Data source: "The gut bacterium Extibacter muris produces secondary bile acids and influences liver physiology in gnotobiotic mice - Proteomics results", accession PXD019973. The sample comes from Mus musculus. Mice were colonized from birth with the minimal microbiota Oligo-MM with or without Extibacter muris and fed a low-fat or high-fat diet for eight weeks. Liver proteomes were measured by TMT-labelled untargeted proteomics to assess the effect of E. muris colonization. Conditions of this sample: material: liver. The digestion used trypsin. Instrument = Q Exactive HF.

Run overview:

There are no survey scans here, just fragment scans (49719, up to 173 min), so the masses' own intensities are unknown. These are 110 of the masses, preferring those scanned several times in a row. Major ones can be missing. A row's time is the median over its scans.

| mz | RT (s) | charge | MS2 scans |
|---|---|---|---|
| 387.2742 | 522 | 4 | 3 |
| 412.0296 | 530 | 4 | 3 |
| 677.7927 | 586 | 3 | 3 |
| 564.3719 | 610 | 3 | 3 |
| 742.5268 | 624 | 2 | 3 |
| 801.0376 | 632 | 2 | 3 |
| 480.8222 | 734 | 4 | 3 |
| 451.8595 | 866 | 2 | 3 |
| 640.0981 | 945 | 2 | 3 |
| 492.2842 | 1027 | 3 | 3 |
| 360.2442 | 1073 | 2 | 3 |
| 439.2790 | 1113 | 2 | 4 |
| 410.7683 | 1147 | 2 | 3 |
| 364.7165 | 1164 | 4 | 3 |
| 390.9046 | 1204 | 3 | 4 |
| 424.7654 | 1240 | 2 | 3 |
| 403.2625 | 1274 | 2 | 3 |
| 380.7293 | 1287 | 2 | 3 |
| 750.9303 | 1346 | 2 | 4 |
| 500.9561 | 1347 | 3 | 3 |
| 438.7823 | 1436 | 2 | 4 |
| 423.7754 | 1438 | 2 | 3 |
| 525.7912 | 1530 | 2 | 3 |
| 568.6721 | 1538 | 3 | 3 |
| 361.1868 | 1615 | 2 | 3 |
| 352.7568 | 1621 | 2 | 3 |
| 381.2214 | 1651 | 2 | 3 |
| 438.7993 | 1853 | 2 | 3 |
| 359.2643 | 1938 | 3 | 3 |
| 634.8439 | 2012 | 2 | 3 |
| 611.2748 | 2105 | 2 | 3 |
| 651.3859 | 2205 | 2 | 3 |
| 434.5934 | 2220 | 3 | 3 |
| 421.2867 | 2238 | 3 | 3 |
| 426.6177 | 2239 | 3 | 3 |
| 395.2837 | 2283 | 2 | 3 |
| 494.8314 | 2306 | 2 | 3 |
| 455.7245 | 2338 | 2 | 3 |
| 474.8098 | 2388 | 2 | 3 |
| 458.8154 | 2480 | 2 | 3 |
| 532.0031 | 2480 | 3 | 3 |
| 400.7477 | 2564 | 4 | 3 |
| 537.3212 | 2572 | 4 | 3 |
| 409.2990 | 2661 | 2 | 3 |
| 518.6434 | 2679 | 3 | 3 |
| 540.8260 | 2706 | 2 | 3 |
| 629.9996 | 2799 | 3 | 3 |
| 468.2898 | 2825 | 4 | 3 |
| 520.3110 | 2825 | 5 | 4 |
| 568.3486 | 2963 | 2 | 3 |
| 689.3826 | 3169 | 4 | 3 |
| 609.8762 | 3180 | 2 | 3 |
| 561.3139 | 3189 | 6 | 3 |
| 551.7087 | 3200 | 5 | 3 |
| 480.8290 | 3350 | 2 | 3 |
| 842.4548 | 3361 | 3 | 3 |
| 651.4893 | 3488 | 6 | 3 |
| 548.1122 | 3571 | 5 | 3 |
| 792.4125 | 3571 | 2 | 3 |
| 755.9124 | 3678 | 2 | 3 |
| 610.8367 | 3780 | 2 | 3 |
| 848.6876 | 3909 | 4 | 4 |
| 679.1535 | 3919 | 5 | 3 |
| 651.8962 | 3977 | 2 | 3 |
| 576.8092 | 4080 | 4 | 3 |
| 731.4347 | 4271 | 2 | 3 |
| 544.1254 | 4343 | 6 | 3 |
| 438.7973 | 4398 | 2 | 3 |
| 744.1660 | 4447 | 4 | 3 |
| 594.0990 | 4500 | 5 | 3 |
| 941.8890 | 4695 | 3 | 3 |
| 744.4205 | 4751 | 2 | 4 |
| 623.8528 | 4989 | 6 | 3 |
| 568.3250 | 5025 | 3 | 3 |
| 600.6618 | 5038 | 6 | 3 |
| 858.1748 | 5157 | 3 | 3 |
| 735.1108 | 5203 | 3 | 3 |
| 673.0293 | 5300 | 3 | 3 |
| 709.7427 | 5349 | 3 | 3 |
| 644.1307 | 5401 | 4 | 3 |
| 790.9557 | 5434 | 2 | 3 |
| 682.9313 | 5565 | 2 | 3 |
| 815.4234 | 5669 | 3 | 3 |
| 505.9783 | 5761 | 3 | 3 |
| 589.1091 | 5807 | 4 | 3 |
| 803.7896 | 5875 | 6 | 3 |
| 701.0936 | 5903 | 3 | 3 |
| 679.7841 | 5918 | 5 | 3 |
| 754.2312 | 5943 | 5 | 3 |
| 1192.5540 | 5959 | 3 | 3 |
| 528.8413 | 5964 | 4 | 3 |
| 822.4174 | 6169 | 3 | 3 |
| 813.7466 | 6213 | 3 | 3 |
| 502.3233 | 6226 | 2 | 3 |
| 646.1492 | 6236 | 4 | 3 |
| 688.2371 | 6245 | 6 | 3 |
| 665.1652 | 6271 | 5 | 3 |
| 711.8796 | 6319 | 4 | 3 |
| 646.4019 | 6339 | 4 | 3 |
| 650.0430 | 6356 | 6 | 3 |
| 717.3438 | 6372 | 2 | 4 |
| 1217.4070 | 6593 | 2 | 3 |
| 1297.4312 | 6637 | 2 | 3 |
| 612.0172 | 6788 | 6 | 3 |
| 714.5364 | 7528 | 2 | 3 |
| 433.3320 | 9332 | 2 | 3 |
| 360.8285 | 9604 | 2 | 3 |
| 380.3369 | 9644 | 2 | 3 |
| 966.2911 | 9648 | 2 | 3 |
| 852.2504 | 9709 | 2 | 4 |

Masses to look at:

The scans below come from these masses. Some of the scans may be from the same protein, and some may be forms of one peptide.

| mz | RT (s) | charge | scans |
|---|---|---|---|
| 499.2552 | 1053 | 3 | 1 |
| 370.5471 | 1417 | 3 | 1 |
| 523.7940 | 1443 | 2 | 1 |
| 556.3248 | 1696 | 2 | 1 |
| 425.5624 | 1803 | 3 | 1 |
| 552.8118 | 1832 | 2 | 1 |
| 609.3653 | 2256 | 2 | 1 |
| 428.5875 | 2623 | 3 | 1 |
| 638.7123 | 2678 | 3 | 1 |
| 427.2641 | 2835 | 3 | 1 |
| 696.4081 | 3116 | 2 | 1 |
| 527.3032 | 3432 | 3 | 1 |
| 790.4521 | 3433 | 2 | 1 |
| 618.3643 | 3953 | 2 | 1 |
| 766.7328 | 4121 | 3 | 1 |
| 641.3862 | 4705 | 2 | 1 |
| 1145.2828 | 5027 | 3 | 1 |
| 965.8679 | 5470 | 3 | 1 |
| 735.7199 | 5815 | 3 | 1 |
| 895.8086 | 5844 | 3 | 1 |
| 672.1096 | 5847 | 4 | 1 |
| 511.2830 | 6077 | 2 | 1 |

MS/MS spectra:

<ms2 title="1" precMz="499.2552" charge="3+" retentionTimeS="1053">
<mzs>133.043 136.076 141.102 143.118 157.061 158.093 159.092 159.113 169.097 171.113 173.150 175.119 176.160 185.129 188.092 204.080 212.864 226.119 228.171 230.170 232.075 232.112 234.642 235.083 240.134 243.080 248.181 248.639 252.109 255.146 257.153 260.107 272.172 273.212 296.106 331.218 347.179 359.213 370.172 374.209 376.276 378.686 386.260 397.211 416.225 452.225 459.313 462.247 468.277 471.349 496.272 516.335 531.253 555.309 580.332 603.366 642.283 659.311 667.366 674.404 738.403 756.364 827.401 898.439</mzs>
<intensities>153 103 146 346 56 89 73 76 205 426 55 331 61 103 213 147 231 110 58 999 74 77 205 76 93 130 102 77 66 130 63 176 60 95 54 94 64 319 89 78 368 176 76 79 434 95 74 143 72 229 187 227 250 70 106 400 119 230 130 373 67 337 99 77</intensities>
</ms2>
Assignments: none made
Suggested sequence: no confident match

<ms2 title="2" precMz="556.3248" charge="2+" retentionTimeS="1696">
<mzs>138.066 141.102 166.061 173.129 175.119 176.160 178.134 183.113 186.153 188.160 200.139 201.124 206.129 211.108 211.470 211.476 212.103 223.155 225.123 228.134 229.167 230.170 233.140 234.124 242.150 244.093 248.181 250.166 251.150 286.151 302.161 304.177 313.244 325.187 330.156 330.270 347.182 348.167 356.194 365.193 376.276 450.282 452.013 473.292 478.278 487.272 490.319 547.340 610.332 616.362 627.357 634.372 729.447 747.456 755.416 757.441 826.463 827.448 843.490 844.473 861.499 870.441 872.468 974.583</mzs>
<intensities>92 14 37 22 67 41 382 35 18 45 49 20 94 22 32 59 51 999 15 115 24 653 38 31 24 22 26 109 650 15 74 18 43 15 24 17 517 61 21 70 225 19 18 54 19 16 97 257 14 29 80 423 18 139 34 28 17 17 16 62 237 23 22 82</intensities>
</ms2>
Assignments: {"y1 +K(tmt)": 376.276, "y2 +N": 490.319, "y3 +G": 547.340, "y4 +S": 634.372, "y5 +L": 747.456, "y6 +N": 861.499, "y7 +L": 974.583, "b2 +HL": 251.150, "b3 +N": 365.193, "b4 +L": 478.278, "y2-NH3": 473.292, "y4-H2O": 616.362, "y5-H2O": 729.447, "y6-H2O": 843.490, "y6-NH3": 844.473, "b2-H2O": 233.140, "b3-H2O": 347.182, "b3-NH3": 348.167, "a2": 223.155, "a4": 450.282, "int LS-CO": 173.129, "int LS-H2O": 183.113, "int LN-CO": 200.139, "int LS": 201.124, "int LN": 228.134, "tag ion": 230.170}
Suggested sequence: HLNLSGNK(tmt)
Match confidence: 99%
Also possible: none
From: Acidic leucine-rich nuclear phosphoprotein 32 family member A (Anp32a, O35381) (or a close relative)

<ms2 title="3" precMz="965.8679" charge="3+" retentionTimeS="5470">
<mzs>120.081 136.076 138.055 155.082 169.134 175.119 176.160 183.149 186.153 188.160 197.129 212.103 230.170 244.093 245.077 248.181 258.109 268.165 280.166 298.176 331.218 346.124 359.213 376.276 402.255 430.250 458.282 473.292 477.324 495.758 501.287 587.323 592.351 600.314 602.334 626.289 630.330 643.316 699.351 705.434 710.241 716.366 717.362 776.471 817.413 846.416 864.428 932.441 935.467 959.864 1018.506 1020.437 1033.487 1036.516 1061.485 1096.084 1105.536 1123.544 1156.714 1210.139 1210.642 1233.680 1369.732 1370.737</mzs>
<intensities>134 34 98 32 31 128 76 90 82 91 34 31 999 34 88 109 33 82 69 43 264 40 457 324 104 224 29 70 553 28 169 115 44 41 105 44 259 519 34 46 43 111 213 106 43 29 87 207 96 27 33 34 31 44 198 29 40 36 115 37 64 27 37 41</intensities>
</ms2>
Assignments: {"y1 +K(tmt)": 376.276, "y2 +T": 477.324, "y3 +D": 592.351, "y4 +L": 705.434, "y5 +A": 776.471, "y9": 1156.714, "y21^2": 1233.680, "b1 +(tmt)-E": 359.213, "b2 +A": 430.250, "b3 +A": 501.287, "b4 +E": 630.330, "b5 +S": 717.362, "b6 +F": 864.428, "b7 +A": 935.467, "b8 +T": 1036.516, "b9 +S": 1123.544, "b19^2": 1096.084, "b21^2 +LD": 1210.139, "b5-H2O": 699.351, "b6-H2O": 846.416, "b8-H2O": 1018.506, "b9-H2O": 1105.536, "a1": 331.218, "a2": 402.255, "a3": 473.292, "a4": 602.334, "p-H2O^3": 959.864, "int PV-CO": 169.134, "int PV": 197.129, "int PVA": 268.165, "int SPL-H2O": 280.166, "int SPL": 298.176, "immonium F": 120.081, "immonium Y": 136.076, "tag ion": 230.170, "b21^2+i": 1210.642}
Suggested sequence: (tmt)-EAAESFATSPLSYRPVAIALDTK(tmt)
Match confidence: 99%
Also possible: none
From: Pyruvate kinase PKLR (Pklr, P53657)

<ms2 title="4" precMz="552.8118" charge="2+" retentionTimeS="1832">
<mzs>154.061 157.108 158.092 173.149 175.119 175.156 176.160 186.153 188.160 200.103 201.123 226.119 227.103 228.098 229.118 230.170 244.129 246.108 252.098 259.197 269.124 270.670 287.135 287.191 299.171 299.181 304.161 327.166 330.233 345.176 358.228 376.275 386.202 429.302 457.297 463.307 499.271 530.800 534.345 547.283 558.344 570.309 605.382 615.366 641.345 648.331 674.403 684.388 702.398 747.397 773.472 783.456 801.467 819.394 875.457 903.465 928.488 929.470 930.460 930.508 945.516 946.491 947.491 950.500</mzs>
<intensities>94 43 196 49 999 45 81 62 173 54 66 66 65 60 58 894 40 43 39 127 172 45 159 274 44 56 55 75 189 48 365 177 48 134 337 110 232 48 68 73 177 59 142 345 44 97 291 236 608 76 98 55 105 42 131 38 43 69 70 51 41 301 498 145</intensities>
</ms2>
Assignments: {"y1 +R": 175.119, "y2 +E": 304.161, "y5 +GSV": 547.283, "y6 +T": 648.331, "y7 +V": 747.397, "b1 +(tmt)-G": 287.191, "b2 +A": 358.228, "b3 +V": 457.297, "b4 +T": 558.344, "b5 +G": 615.366, "b6 +S": 702.398, "b7 +V": 801.467, "b8 +E": 930.508, "y1-H2O": 157.108, "y1-NH3": 158.092, "y2-NH3": 287.135, "y3-NH3": 386.202, "b6-H2O": 684.388, "b7-H2O": 783.456, "a1": 259.197, "a2": 330.233, "a3": 429.302, "a6": 674.403, "a7": 773.472, "int VT": 201.123, "int GSV-H2O": 226.119, "int TGS-H2O": 228.098, "int VE": 229.118, "int GSV": 244.129, "int TGS": 246.108, "int VTGS": 345.176, "tag ion": 230.170}
Suggested sequence: (tmt)-GAVTGSVER
Match confidence: 99%
Also possible: none
From: Perilipin-2 (Plin2, P43883)

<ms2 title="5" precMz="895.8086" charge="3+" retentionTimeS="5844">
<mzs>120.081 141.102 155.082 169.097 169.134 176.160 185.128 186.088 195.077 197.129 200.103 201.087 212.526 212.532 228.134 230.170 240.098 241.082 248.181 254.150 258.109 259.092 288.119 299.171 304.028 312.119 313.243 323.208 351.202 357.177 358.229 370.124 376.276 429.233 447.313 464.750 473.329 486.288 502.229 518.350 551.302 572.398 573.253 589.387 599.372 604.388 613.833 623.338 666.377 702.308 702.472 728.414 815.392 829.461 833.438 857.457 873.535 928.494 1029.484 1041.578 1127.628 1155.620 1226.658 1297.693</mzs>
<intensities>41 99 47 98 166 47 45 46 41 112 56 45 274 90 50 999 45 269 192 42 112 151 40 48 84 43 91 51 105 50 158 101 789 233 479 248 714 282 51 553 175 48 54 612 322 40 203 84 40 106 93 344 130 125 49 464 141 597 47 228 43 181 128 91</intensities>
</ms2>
Assignments: {"y1 +K(tmt)": 376.276, "y2 +A": 447.313, "y3 +A": 518.350, "y4 +A": 589.387, "y5 +L": 702.472, "y7 +GN": 873.535, "b1 +(tmt)-Q": 358.229, "b2 +Q": 486.288, "b3 +L": 599.372, "b4 +E": 728.414, "b5 +E": 857.457, "b6 +A": 928.494, "b7 +L": 1041.578, "b8 +N": 1155.620, "b9 +A": 1226.658, "b10 +A": 1297.693, "a5": 829.461, "a8": 1127.628, "int AL": 185.128, "int NA": 186.088, "int AQ": 200.103, "int EA": 201.087, "int LN": 228.134, "int QE-H2O": 240.098, "int EE-H2O": 241.082, "int QE": 258.109, "int EE": 259.092, "int ALN": 299.171, "tag ion": 230.170}
Suggested sequence: (tmt)-QQLEEALNAAQEEEGNLAAAK(tmt)
Match confidence: 99%
Also possible: none
From: Cingulin (Cgn, P59242)

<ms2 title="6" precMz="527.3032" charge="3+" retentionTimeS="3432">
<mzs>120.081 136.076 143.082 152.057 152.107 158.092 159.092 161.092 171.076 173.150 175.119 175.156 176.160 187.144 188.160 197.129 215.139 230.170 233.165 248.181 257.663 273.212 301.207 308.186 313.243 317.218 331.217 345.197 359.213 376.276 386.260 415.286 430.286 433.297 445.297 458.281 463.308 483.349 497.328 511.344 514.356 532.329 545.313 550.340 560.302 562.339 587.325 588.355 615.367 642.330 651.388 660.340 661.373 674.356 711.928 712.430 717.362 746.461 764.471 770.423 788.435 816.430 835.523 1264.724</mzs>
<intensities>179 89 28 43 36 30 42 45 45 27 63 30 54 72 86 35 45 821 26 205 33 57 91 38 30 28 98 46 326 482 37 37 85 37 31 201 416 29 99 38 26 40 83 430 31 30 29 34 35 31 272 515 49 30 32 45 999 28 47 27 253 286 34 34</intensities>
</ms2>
Assignments: {"y1 +K(tmt)": 376.276, "y2 +S": 463.308, "y3 +S": 550.340, "y4 +T": 651.388, "y5 +L": 764.471, "b1 +(tmt)-E": 359.213, "b2 +V": 458.281, "b3 +S": 545.313, "b4 +D": 660.340, "b5 +G": 717.362, "b6 +V": 816.430, "y2-H2O": 445.297, "y3-H2O": 532.329, "y5-H2O": 746.461, "b4-H2O": 642.330, "a1": 331.217, "a2": 430.286, "a6": 788.435, "int LT-CO": 187.144, "int LT-H2O": 197.129, "int LT": 215.139, "tag ion": 230.170}
Suggested sequence: (tmt)-EVSDGVLTSSK(tmt)
Match confidence: 99%
Also possible: none
From: Perilipin-2 (Plin2, P43883)

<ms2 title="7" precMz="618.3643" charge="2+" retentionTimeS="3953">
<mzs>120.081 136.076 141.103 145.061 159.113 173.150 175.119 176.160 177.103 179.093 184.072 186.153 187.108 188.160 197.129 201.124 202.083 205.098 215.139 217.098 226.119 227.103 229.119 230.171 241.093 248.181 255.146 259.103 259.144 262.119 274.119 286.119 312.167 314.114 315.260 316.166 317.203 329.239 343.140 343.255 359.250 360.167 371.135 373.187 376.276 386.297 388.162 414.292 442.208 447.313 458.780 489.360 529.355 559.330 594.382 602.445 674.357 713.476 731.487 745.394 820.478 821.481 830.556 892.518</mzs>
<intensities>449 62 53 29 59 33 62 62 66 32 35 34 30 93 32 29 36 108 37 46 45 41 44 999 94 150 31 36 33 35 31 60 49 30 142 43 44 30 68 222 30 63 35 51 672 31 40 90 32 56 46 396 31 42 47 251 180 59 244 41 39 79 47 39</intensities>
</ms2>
Assignments: {"y1 +K(tmt)": 376.276, "y2 +L": 489.360, "y3 +L": 602.445, "y4 +E": 731.487, "y5 +V": 830.556, "b2 +FG": 205.098, "b3 +G": 262.119, "y1-NH3": 359.250, "y4-H2O": 713.476, "b5-H2O": 388.162, "a2": 177.103, "int GGS-H2O": 184.072, "int GGS": 202.083, "int GGGS": 259.103, "immonium F": 120.081, "tag ion": 230.171}
Suggested sequence: FGGGSVELLK(tmt)
Match confidence: 99%
Also possible: none
From: Trifunctional enzyme subunit alpha, mitochondrial (Hadha, Q8BMS1)

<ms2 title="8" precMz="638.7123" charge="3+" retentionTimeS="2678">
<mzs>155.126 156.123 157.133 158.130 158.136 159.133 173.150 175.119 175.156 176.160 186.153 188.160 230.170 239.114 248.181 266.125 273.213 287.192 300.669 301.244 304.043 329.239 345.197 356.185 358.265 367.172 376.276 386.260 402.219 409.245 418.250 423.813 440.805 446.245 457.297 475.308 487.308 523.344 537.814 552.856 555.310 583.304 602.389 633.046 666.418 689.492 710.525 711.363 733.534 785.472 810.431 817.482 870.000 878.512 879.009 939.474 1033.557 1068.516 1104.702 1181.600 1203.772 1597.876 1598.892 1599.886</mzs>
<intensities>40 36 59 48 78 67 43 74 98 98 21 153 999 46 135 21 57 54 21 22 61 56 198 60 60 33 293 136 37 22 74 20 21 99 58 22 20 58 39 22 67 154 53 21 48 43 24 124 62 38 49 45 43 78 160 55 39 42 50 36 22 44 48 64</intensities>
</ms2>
Assignments: {"y1 +K(tmt)": 376.276, "y2 +K(tmt)": 733.534, "y3^2 +L": 423.813, "y5 +EE": 1104.702, "y5^2": 552.856, "y6 +V": 1203.772, "y6^2": 602.389, "y7^2 +Q": 666.418, "y9^2 +TH": 785.472, "b1 +(tmt)-D": 345.197, "b2 +T": 446.245, "b3 +H": 583.304, "b4 +Q": 711.363, "b4^2": 356.185, "b5 +V": 810.431, "b6 +E": 939.474, "b7 +E": 1068.516, "b8 +L": 1181.600, "y1-H2O": 358.265, "a2": 418.250, "a3": 555.310, "int THQ": 367.172, "tag ion": 230.170}
Suggested sequence: (tmt)-DTHQVEELK(tmt)K(tmt)
Match confidence: 99%
Also possible: none
From: Cingulin (Cgn, P59242)

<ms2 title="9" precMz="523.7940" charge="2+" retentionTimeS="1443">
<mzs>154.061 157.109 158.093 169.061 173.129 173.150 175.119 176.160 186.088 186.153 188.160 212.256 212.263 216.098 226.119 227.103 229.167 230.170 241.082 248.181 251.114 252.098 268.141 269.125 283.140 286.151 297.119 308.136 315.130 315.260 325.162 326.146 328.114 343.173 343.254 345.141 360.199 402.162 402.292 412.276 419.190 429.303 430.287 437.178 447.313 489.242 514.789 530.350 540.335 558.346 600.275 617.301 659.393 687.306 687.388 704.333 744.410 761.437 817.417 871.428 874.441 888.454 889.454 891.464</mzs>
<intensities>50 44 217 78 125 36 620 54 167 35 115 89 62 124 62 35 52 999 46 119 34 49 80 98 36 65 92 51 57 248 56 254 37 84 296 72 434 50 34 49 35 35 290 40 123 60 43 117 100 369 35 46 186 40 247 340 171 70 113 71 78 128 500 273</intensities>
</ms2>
Assignments: {"y1 +R": 175.119, "y3 +GQ": 360.199, "y4 +E": 489.242, "y5 +Q": 617.301, "y6 +S": 704.333, "b1 +(tmt)-I": 343.254, "b2 +S": 430.287, "b3 +Q": 558.346, "b4 +E": 687.388, "b5 +G": 744.410, "y1-H2O": 157.109, "y1-NH3": 158.093, "y2-NH3": 286.151, "y3-NH3": 343.173, "y5-NH3": 600.275, "y6-NH3": 687.306, "b2-H2O": 412.276, "b3-H2O": 540.335, "a1": 315.260, "a2": 402.292, "a3": 530.350, "a4": 659.393, "p-H2O^2": 514.789, "int GQ": 186.088, "int SQ": 216.098, "int QEG-H2O": 297.119, "int QEG": 315.130, "int SQE": 345.141, "int SQEG": 402.162, "tag ion": 230.170}
Suggested sequence: (tmt)-ISQEGQR
Match confidence: 99%
Also possible: none
From: Trifunctional enzyme subunit alpha, mitochondrial (Hadha, Q8BMS1)

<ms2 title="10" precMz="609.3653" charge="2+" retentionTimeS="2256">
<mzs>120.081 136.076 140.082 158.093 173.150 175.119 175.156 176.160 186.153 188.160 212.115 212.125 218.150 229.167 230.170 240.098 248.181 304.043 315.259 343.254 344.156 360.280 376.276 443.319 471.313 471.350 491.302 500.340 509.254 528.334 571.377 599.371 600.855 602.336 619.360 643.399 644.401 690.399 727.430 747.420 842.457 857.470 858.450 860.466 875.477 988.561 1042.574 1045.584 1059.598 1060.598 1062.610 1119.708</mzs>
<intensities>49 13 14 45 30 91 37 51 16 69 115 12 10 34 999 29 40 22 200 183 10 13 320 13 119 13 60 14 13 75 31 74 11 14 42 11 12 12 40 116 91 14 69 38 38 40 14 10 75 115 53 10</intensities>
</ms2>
Assignments: {"y1 +K(tmt)": 376.276, "y2 +D": 491.302, "y3 +Q": 619.360, "y4 +A": 690.399, "y5 +G": 747.420, "y6 +Q": 875.477, "b1 +(tmt)-I": 343.254, "b2 +Q": 471.313, "b3 +G": 528.334, "b4 +A": 599.371, "b5 +Q": 727.430, "b6 +D": 842.457, "y3-NH3": 602.336, "y6-H2O": 857.470, "y6-NH3": 858.450, "a1": 315.259, "a2": 443.319, "a3": 500.340, "a4": 571.377, "p-NH3^2": 600.855, "tag ion": 230.170}
Suggested sequence: (tmt)-IQGAQDK(tmt)
Match confidence: 99%
Also possible: none
From: Perilipin-2 (Plin2, P43883)

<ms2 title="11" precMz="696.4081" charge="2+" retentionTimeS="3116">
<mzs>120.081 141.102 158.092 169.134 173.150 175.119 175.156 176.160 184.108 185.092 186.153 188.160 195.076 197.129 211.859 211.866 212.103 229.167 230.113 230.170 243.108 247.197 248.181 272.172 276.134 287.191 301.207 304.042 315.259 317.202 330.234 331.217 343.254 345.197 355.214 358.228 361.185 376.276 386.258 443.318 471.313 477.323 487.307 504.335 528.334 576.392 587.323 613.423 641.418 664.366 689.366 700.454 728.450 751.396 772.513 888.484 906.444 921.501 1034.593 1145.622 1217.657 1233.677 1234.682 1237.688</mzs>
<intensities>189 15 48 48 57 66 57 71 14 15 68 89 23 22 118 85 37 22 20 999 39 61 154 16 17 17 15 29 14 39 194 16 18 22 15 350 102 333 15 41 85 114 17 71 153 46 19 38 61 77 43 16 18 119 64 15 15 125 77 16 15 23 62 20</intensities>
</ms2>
Assignments: {"y1 +K(tmt)": 376.276, "y2 +Q": 504.335, "y3 +C(cam)": 664.366, "y4 +S": 751.396, "y6 +GL": 921.501, "y7 +L": 1034.593, "b1 +(tmt)-Q": 358.228, "b2 +L": 471.313, "b3 +G": 528.334, "b4 +L": 641.418, "b5 +S": 728.450, "b6 +C(cam)": 888.484, "y2-NH3": 487.307, "a1": 330.234, "a2": 443.318, "a4": 613.423, "a5": 700.454, "tag ion": 230.170}
Suggested sequence: (tmt)-QLGLSC(cam)QK(tmt)
Match confidence: 99%
Also possible: none
From: Aminoacylase-1 (Acy1, Q99JW2)

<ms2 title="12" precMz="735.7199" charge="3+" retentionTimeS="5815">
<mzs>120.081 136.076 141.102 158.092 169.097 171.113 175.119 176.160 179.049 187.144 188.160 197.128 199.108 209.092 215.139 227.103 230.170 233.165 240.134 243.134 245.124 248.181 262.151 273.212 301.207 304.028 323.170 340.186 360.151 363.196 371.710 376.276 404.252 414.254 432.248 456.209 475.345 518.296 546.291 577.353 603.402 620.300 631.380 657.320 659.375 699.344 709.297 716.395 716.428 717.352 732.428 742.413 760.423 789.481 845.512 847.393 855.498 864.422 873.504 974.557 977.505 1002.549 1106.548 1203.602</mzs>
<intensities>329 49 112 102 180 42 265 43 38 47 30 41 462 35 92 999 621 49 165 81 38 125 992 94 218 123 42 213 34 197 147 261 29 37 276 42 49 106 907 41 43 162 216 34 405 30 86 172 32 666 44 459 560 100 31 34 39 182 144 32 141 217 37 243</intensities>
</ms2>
Assignments: {"y1 +R": 175.119, "y2 +S": 262.151, "y6": 620.300, "y7 +P": 717.352, "y8 +F": 864.422, "y9 +I": 977.505, "y10 +E": 1106.548, "y11 +P": 1203.602, "b1 +(tmt)-A": 301.207, "b2 +M": 432.248, "b3 +N": 546.291, "b4 +L": 659.375, "b5 +T": 760.423, "b6 +L": 873.504, "b7 +E": 1002.549, "y1-NH3": 158.092, "y2-NH3": 245.124, "y3-NH3": 360.151, "y7-H2O": 699.344, "y8-NH3": 847.393, "b5-H2O": 742.413, "b6-H2O": 855.498, "a1": 273.212, "a2": 404.252, "a3": 518.296, "a4": 631.380, "a5": 732.428, "a6": 845.512, "a7": 974.557, "int PA-CO": 141.102, "int PA": 169.097, "int LT-CO": 187.144, "int LT-H2O": 197.128, "int EP-CO": 199.108, "int EP-H2O": 209.092, "int LT": 215.139, "int EP": 227.103, "int PAA": 240.134, "int LE": 243.134, "int LEP": 340.186, "int PAATD": 456.209, "immonium F": 120.081, "tag ion": 230.170}
Suggested sequence: (tmt)-AMNLTLEPEIFPAATDSR
Match confidence: 99%
Also possible: none
From: Aminoacylase-1 (Acy1, Q99JW2)

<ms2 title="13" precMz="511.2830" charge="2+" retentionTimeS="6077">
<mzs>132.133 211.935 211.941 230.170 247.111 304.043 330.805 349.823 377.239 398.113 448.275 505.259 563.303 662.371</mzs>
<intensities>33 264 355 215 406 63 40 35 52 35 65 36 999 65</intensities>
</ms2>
Assignments: {"y2 +PM": 247.111, "b1 +(tmt)-F": 377.239, "b2 +A": 448.275, "b3 +D": 563.303, "b4 +V": 662.371, "tag ion": 230.170}
Suggested sequence: (tmt)-FADVIPM
Match confidence: 98%
Also possible: none
From: Cytochrome P450 2F2 (Cyp2f2, P33267)

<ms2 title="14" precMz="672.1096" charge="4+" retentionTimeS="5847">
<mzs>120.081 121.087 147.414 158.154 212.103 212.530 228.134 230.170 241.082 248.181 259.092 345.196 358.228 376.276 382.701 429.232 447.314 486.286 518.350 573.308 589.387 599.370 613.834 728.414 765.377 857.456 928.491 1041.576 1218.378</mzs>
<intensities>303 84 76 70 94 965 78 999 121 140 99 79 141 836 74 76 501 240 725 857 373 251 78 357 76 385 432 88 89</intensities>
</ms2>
Same neutral mass as scan 5, at another charge and at about the same time. The peaks in common include scan 5's b4, b5, b6, b7, y1, y2, y3 and y4.
Assignments: {"y1 +K(tmt)": 376.276, "y2 +A": 447.314, "y3 +A": 518.350, "y4 +A": 589.387, "b1 +(tmt)-Q": 358.228, "b2 +Q": 486.286, "b3 +L": 599.370, "b4 +E": 728.414, "b5 +E": 857.456, "b6 +A": 928.491, "b7 +L": 1041.576, "int LN": 228.134, "int EE-H2O": 241.082, "int EE": 259.092, "tag ion": 230.170}
Suggested sequence: (tmt)-QQLEEALNAAQEEEGNLAAAK(tmt)
Match confidence: 99%
Also possible: none
From: Cingulin (Cgn, P59242)

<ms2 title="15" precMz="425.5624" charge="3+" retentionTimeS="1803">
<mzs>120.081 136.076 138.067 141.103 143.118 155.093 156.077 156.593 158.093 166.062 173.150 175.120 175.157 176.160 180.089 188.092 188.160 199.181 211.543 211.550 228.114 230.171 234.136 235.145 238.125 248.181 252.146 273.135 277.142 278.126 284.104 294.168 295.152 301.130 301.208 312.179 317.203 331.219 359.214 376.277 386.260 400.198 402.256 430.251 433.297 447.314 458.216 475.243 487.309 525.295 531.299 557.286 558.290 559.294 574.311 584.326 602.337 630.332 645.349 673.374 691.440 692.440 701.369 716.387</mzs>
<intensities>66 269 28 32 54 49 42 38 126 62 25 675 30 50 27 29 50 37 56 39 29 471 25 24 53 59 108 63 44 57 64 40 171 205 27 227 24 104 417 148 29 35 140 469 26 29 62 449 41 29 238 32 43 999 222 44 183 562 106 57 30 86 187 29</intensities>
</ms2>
Assignments: {"y1 +R": 175.120, "y2 +H": 312.179, "y2^2": 156.593, "y3 +Y": 475.243, "y3^2": 238.125, "y4 +V": 574.311, "y5 +A": 645.349, "y6 +A": 716.387, "b1 +(tmt)-E": 359.214, "b2 +A": 430.251, "b3 +E": 559.294, "b4 +A": 630.332, "b5 +A": 701.369, "y1-NH3": 158.093, "y2-H2O": 294.168, "y2-NH3": 295.152, "y3-NH3": 458.216, "y4-NH3": 557.286, "a1": 331.219, "a2": 402.256, "a3": 531.299, "a4": 602.337, "a5": 673.374, "int YH-CO": 273.135, "int YH": 301.130, "int VYH": 400.198, "immonium Y": 136.076, "tag ion": 230.171}
Suggested sequence: (tmt)-EAEAAVYHR
Match confidence: 99%
Also possible: none
From: Pyruvate kinase PKLR (Pklr, P53657)

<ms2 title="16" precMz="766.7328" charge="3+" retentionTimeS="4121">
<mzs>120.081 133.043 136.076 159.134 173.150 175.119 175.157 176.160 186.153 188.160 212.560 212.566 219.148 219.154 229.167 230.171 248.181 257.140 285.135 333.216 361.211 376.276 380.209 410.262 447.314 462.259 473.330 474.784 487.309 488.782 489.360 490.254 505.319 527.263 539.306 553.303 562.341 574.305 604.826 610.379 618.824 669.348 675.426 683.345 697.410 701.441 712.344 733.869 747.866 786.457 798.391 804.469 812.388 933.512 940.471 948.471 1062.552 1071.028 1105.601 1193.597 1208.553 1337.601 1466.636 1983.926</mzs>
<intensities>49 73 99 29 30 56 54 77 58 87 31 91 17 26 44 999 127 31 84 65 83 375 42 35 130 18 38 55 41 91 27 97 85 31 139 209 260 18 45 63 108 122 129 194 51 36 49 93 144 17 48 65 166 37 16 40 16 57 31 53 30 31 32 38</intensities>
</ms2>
Assignments: {"y1 +K(tmt)": 376.276, "y2 +E": 505.319, "y3 +G": 562.341, "y4 +L": 675.426, "y5 +E": 804.469, "y6 +E": 933.512, "y7 +E": 1062.552, "y8 +M": 1193.597, "b1 +(tmt)-M": 361.211, "b2 +E": 490.254, "b4^2 +K(tmt)E": 488.782, "b5 +E": 1105.601, "b5^2": 553.303, "b6^2 +M": 618.824, "b7^2 +E": 683.345, "b8^2 +E": 747.866, "b9^2 +E": 812.388, "y2-H2O": 487.309, "y5-H2O": 786.457, "a1": 333.216, "a2": 462.259, "tag ion": 230.171}
Suggested sequence: (tmt)-MEK(tmt)EEMEEELGEK(tmt)
Match confidence: 99%
Also possible: none
From: Cingulin (Cgn, P59242)

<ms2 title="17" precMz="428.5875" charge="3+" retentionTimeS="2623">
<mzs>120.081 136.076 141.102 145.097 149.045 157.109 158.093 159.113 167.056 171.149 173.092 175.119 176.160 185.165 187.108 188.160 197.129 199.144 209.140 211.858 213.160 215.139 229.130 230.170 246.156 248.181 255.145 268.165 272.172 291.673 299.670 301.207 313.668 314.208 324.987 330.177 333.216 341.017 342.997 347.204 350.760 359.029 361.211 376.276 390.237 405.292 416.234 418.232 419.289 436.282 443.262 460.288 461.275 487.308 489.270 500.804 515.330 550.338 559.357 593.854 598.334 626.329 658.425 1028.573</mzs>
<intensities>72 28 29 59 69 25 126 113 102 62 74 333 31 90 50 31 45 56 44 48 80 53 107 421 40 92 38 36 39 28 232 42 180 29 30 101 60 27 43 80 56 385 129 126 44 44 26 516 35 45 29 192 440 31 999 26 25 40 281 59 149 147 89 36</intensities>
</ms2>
Assignments: {"y1 +R": 175.119, "y2 +A": 246.156, "y3 +T": 347.204, "y4 +L": 460.288, "y5 +V": 559.357, "y6 +V": 658.425, "b1 +(tmt)-M": 361.211, "b2 +G": 418.232, "b3 +A": 489.270, "b4 +H": 626.329, "b4^2": 313.668, "y1-H2O": 157.109, "y1-NH3": 158.093, "y2-NH3": 229.130, "y3-NH3": 330.177, "y4-NH3": 443.262, "a1": 333.216, "a2": 390.237, "a3": 461.275, "a4": 598.334, "int TA-CO": 145.097, "int VV-CO": 171.149, "int TA": 173.092, "int VL-CO": 185.165, "int LT-H2O": 197.129, "int VV": 199.144, "int VL": 213.160, "int LT": 215.139, "int VLT": 314.208, "tag ion": 230.170}
Suggested sequence: (tmt)-MGAHVVLTAR
Match confidence: 99%
Also possible: none
From: 11-beta-hydroxysteroid dehydrogenase 1 (Hsd11b1, P50172)

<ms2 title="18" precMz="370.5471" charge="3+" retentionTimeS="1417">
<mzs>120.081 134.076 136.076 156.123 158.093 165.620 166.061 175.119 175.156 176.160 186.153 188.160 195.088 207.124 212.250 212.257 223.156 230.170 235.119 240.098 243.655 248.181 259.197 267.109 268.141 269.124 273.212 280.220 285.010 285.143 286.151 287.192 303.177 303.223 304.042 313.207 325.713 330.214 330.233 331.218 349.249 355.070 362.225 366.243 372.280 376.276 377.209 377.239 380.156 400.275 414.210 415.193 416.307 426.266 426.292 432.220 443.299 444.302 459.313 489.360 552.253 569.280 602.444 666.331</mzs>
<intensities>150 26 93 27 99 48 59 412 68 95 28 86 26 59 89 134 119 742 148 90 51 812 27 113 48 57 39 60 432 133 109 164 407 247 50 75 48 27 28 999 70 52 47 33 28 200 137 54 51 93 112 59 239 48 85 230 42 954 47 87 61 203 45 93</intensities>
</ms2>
Assignments: {"y1 +R": 175.119, "y2 +Q": 303.177, "y3 +E": 432.220, "y4 +H": 569.280, "y4^2": 285.143, "y5 +P": 666.331, "b1 +(tmt)-T": 331.218, "b2 +L": 444.302, "y1-NH3": 158.093, "y2-NH3": 286.151, "y3-H2O": 414.210, "y3-NH3": 415.193, "y4-NH3": 552.253, "b2-H2O": 426.292, "a1": 303.223, "a2": 416.307, "int PH-CO": 207.124, "int PH": 235.119, "int HE": 267.109, "tag ion": 230.170}
Suggested sequence: (tmt)-TLPHEQR
Match confidence: 99%
Also possible: none
From: Cingulin (Cgn, P59242) (or a close relative)

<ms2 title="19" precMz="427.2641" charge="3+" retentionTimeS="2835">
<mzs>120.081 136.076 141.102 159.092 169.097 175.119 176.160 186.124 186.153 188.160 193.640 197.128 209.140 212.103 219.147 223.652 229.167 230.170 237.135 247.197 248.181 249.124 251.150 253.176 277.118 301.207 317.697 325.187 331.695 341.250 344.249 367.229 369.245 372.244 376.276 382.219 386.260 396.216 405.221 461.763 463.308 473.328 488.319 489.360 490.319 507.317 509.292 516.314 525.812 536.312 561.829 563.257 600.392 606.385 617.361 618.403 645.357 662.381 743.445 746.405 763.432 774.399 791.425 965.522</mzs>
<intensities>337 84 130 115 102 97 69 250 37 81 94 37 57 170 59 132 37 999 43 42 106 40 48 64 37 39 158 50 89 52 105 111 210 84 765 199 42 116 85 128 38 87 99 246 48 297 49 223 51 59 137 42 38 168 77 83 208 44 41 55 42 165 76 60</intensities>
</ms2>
Assignments: {"y1 +K(tmt)": 376.276, "y2 +L": 489.360, "y3 +E": 618.403, "b1 +(tmt)-A": 301.207, "b4 +LM(ox)T": 662.381, "b5 +E": 791.425, "y3-H2O": 600.392, "tag ion": 230.170}
Suggested sequence: (tmt)-ALM(ox)TELK(tmt)
Match confidence: 90%
Also possible: none
From: Vascular endothelial growth factor receptor 1 (Flt1, P35969)

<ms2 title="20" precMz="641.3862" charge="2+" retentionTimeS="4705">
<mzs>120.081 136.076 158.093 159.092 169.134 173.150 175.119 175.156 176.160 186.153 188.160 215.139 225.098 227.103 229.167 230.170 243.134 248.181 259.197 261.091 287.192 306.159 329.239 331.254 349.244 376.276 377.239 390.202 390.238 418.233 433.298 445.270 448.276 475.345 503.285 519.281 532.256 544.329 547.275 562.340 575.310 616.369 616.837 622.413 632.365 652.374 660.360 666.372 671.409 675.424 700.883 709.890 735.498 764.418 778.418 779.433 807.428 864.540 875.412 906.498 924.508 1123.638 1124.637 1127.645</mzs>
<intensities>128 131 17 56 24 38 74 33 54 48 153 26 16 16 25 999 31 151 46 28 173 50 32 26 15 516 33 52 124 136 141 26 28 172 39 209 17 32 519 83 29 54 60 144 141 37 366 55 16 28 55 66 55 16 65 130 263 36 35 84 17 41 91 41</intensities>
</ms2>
Assignments: {"y1 +K(tmt)": 376.276, "y2 +V": 475.345, "y3 +F": 622.413, "y4 +L": 735.498, "y5 +E": 864.540, "b1 +(tmt)-G": 287.192, "b2 +M": 418.233, "b3 +E": 547.275, "b4 +L": 660.360, "b5 +F": 807.428, "b6 +V": 906.498, "a1": 259.197, "a2": 390.238, "a3": 519.281, "a4": 632.365, "a5": 779.433, "int EL-CO": 215.139, "int EL": 243.134, "int ME": 261.091, "int ELF": 390.202, "immonium F": 120.081, "tag ion": 230.170}
Suggested sequence: (tmt)-GMELFVK(tmt)
Match confidence: 99%
Also possible: none
From: Aminoacylase-1 (Acy1, Q99JW2)

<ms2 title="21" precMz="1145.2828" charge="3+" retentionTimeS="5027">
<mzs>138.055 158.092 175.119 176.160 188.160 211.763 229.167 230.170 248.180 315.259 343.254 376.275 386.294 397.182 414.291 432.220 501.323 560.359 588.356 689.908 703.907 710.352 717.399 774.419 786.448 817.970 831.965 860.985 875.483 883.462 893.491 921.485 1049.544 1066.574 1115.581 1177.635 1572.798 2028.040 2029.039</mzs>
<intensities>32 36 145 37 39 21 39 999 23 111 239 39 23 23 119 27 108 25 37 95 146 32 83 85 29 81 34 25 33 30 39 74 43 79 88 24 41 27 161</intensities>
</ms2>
Assignments: {"y1 +R": 175.119, "y3 +QE": 432.220, "y6 +QLL": 786.448, "y9 +SQN": 1115.581, "y13": 1572.798, "y18": 2028.040, "b1 +(tmt)-L": 343.254, "b2 +A": 414.291, "b3 +S": 501.323, "b4 +S": 588.356, "b5 +E": 717.399, "b6 +G": 774.419, "b7 +F": 921.485, "b8 +Q": 1049.544, "b9^2 +K(tmt)": 703.907, "y1-NH3": 158.092, "y7-NH3": 883.462, "a1": 315.259, "a2": 386.294, "a4": 560.359, "a7": 893.491, "tag ion": 230.170}
Suggested sequence: (tmt)-LASSEGFQK(tmt)PSASLSQLESQNQLLQER
Match confidence: 99%
Also possible: none
From: Cingulin (Cgn, P59242)

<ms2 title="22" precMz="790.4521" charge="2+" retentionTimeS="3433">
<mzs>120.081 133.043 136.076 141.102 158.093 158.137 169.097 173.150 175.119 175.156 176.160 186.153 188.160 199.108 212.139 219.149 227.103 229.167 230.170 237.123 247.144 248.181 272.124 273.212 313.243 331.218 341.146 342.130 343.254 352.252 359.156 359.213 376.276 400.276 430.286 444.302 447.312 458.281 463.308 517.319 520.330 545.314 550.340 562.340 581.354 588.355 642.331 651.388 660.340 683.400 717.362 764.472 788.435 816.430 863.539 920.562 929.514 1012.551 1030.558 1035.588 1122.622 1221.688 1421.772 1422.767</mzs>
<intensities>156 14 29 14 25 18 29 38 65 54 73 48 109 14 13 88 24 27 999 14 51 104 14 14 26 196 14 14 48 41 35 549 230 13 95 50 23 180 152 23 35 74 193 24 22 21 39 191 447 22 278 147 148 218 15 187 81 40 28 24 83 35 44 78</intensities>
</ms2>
Same neutral mass as scan 6, at another charge and at about the same time. Shared peaks include scan 6's b4, b5, b6, y1, y2, y3, y4 and y5.
Assignments: {"y1 +K(tmt)": 376.276, "y2 +S": 463.308, "y3 +S": 550.340, "y4 +T": 651.388, "y5 +L": 764.472, "y6 +V": 863.539, "y7 +G": 920.562, "y8 +D": 1035.588, "y9 +S": 1122.622, "y10 +V": 1221.688, "b1 +(tmt)-E": 359.213, "b2 +V": 458.281, "b3 +S": 545.314, "b4 +D": 660.340, "b5 +G": 717.362, "b6 +V": 816.430, "b7 +L": 929.514, "b8 +T": 1030.558, "b4-H2O": 642.331, "b8-H2O": 1012.551, "a1": 331.218, "a2": 430.286, "a3": 517.319, "a6": 788.435, "int DGV": 272.124, "int VSDG": 359.156, "tag ion": 230.170}
Suggested sequence: (tmt)-EVSDGVLTSSK(tmt)
Match confidence: 99%
Also possible: none
From: Perilipin-2 (Plin2, P43883)

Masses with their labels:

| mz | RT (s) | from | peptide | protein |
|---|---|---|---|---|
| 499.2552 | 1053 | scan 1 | not assigned | - |
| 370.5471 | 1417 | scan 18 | (tmt)-TLPHEQR | Cgn (or a close relative) |
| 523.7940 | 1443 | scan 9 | (tmt)-ISQEGQR | Hadha |
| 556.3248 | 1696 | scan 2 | HLNLSGNK(tmt) | Anp32a (or a close relative) |
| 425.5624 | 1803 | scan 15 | (tmt)-EAEAAVYHR | Pklr |
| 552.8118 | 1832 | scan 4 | (tmt)-GAVTGSVER | Plin2 |
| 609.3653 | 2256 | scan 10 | (tmt)-IQGAQDK(tmt) | Plin2 |
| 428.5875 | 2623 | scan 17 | (tmt)-MGAHVVLTAR | Hsd11b1 |
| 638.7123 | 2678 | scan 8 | (tmt)-DTHQVEELK(tmt)K(tmt) | Cgn |
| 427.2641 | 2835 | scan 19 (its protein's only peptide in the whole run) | (tmt)-ALM(ox)TELK(tmt) | Flt1 (rests on one peptide) |
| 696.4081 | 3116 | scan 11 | (tmt)-QLGLSC(cam)QK(tmt) | Acy1 |
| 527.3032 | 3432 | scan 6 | (tmt)-EVSDGVLTSSK(tmt) | Plin2 |
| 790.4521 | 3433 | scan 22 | (tmt)-EVSDGVLTSSK(tmt) | Plin2 |
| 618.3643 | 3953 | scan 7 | FGGGSVELLK(tmt) | Hadha |
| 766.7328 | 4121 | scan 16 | (tmt)-MEK(tmt)EEMEEELGEK(tmt) | Cgn |
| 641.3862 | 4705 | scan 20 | (tmt)-GMELFVK(tmt) | Acy1 |
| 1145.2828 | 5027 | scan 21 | (tmt)-LASSEGFQK(tmt)PSASLSQLESQNQLLQER | Cgn |
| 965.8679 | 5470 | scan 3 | (tmt)-EAAESFATSPLSYRPVAIALDTK(tmt) | Pklr |
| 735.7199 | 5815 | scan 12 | (tmt)-AMNLTLEPEIFPAATDSR | Acy1 |
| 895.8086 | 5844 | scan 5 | (tmt)-QQLEEALNAAQEEEGNLAAAK(tmt) | Cgn |
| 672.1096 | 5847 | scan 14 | (tmt)-QQLEEALNAAQEEEGNLAAAK(tmt) | Cgn |
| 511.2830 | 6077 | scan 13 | (tmt)-FADVIPM | Cyp2f2 |

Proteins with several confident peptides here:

- Scans 3 and 15: 2 peptides of Pyruvate kinase PKLR (Pklr, P53657). These scans cover residues 136-158 and 427-435 of its 574 residues.
- Scans 4, 6, 10 and 22: 3 peptides of Perilipin-2 (Plin2, P43883). These scans cover residues 143-151, 272-278 and 363-373 of its 425 residues.
- Scans 5, 8, 14, 16, 18 and 21: 5 peptides of Cingulin (Cgn, P59242). These scans cover residues 197-203, 582-594, 611-620, 763-783 and 1022-1048 of its 1191 residues. 1 of the peptides could also come from a close relative.
- Scans 7 and 9: 2 peptides of Trifunctional enzyme subunit alpha, mitochondrial (Hadha, Q8BMS1). These scans cover residues 119-125 and 611-620 of its 763 residues.
- Scans 11, 12 and 20: 3 peptides of Aminoacylase-1 (Acy1, Q99JW2). These scans cover residues 44-51, 154-160 and 333-350 of its 408 residues.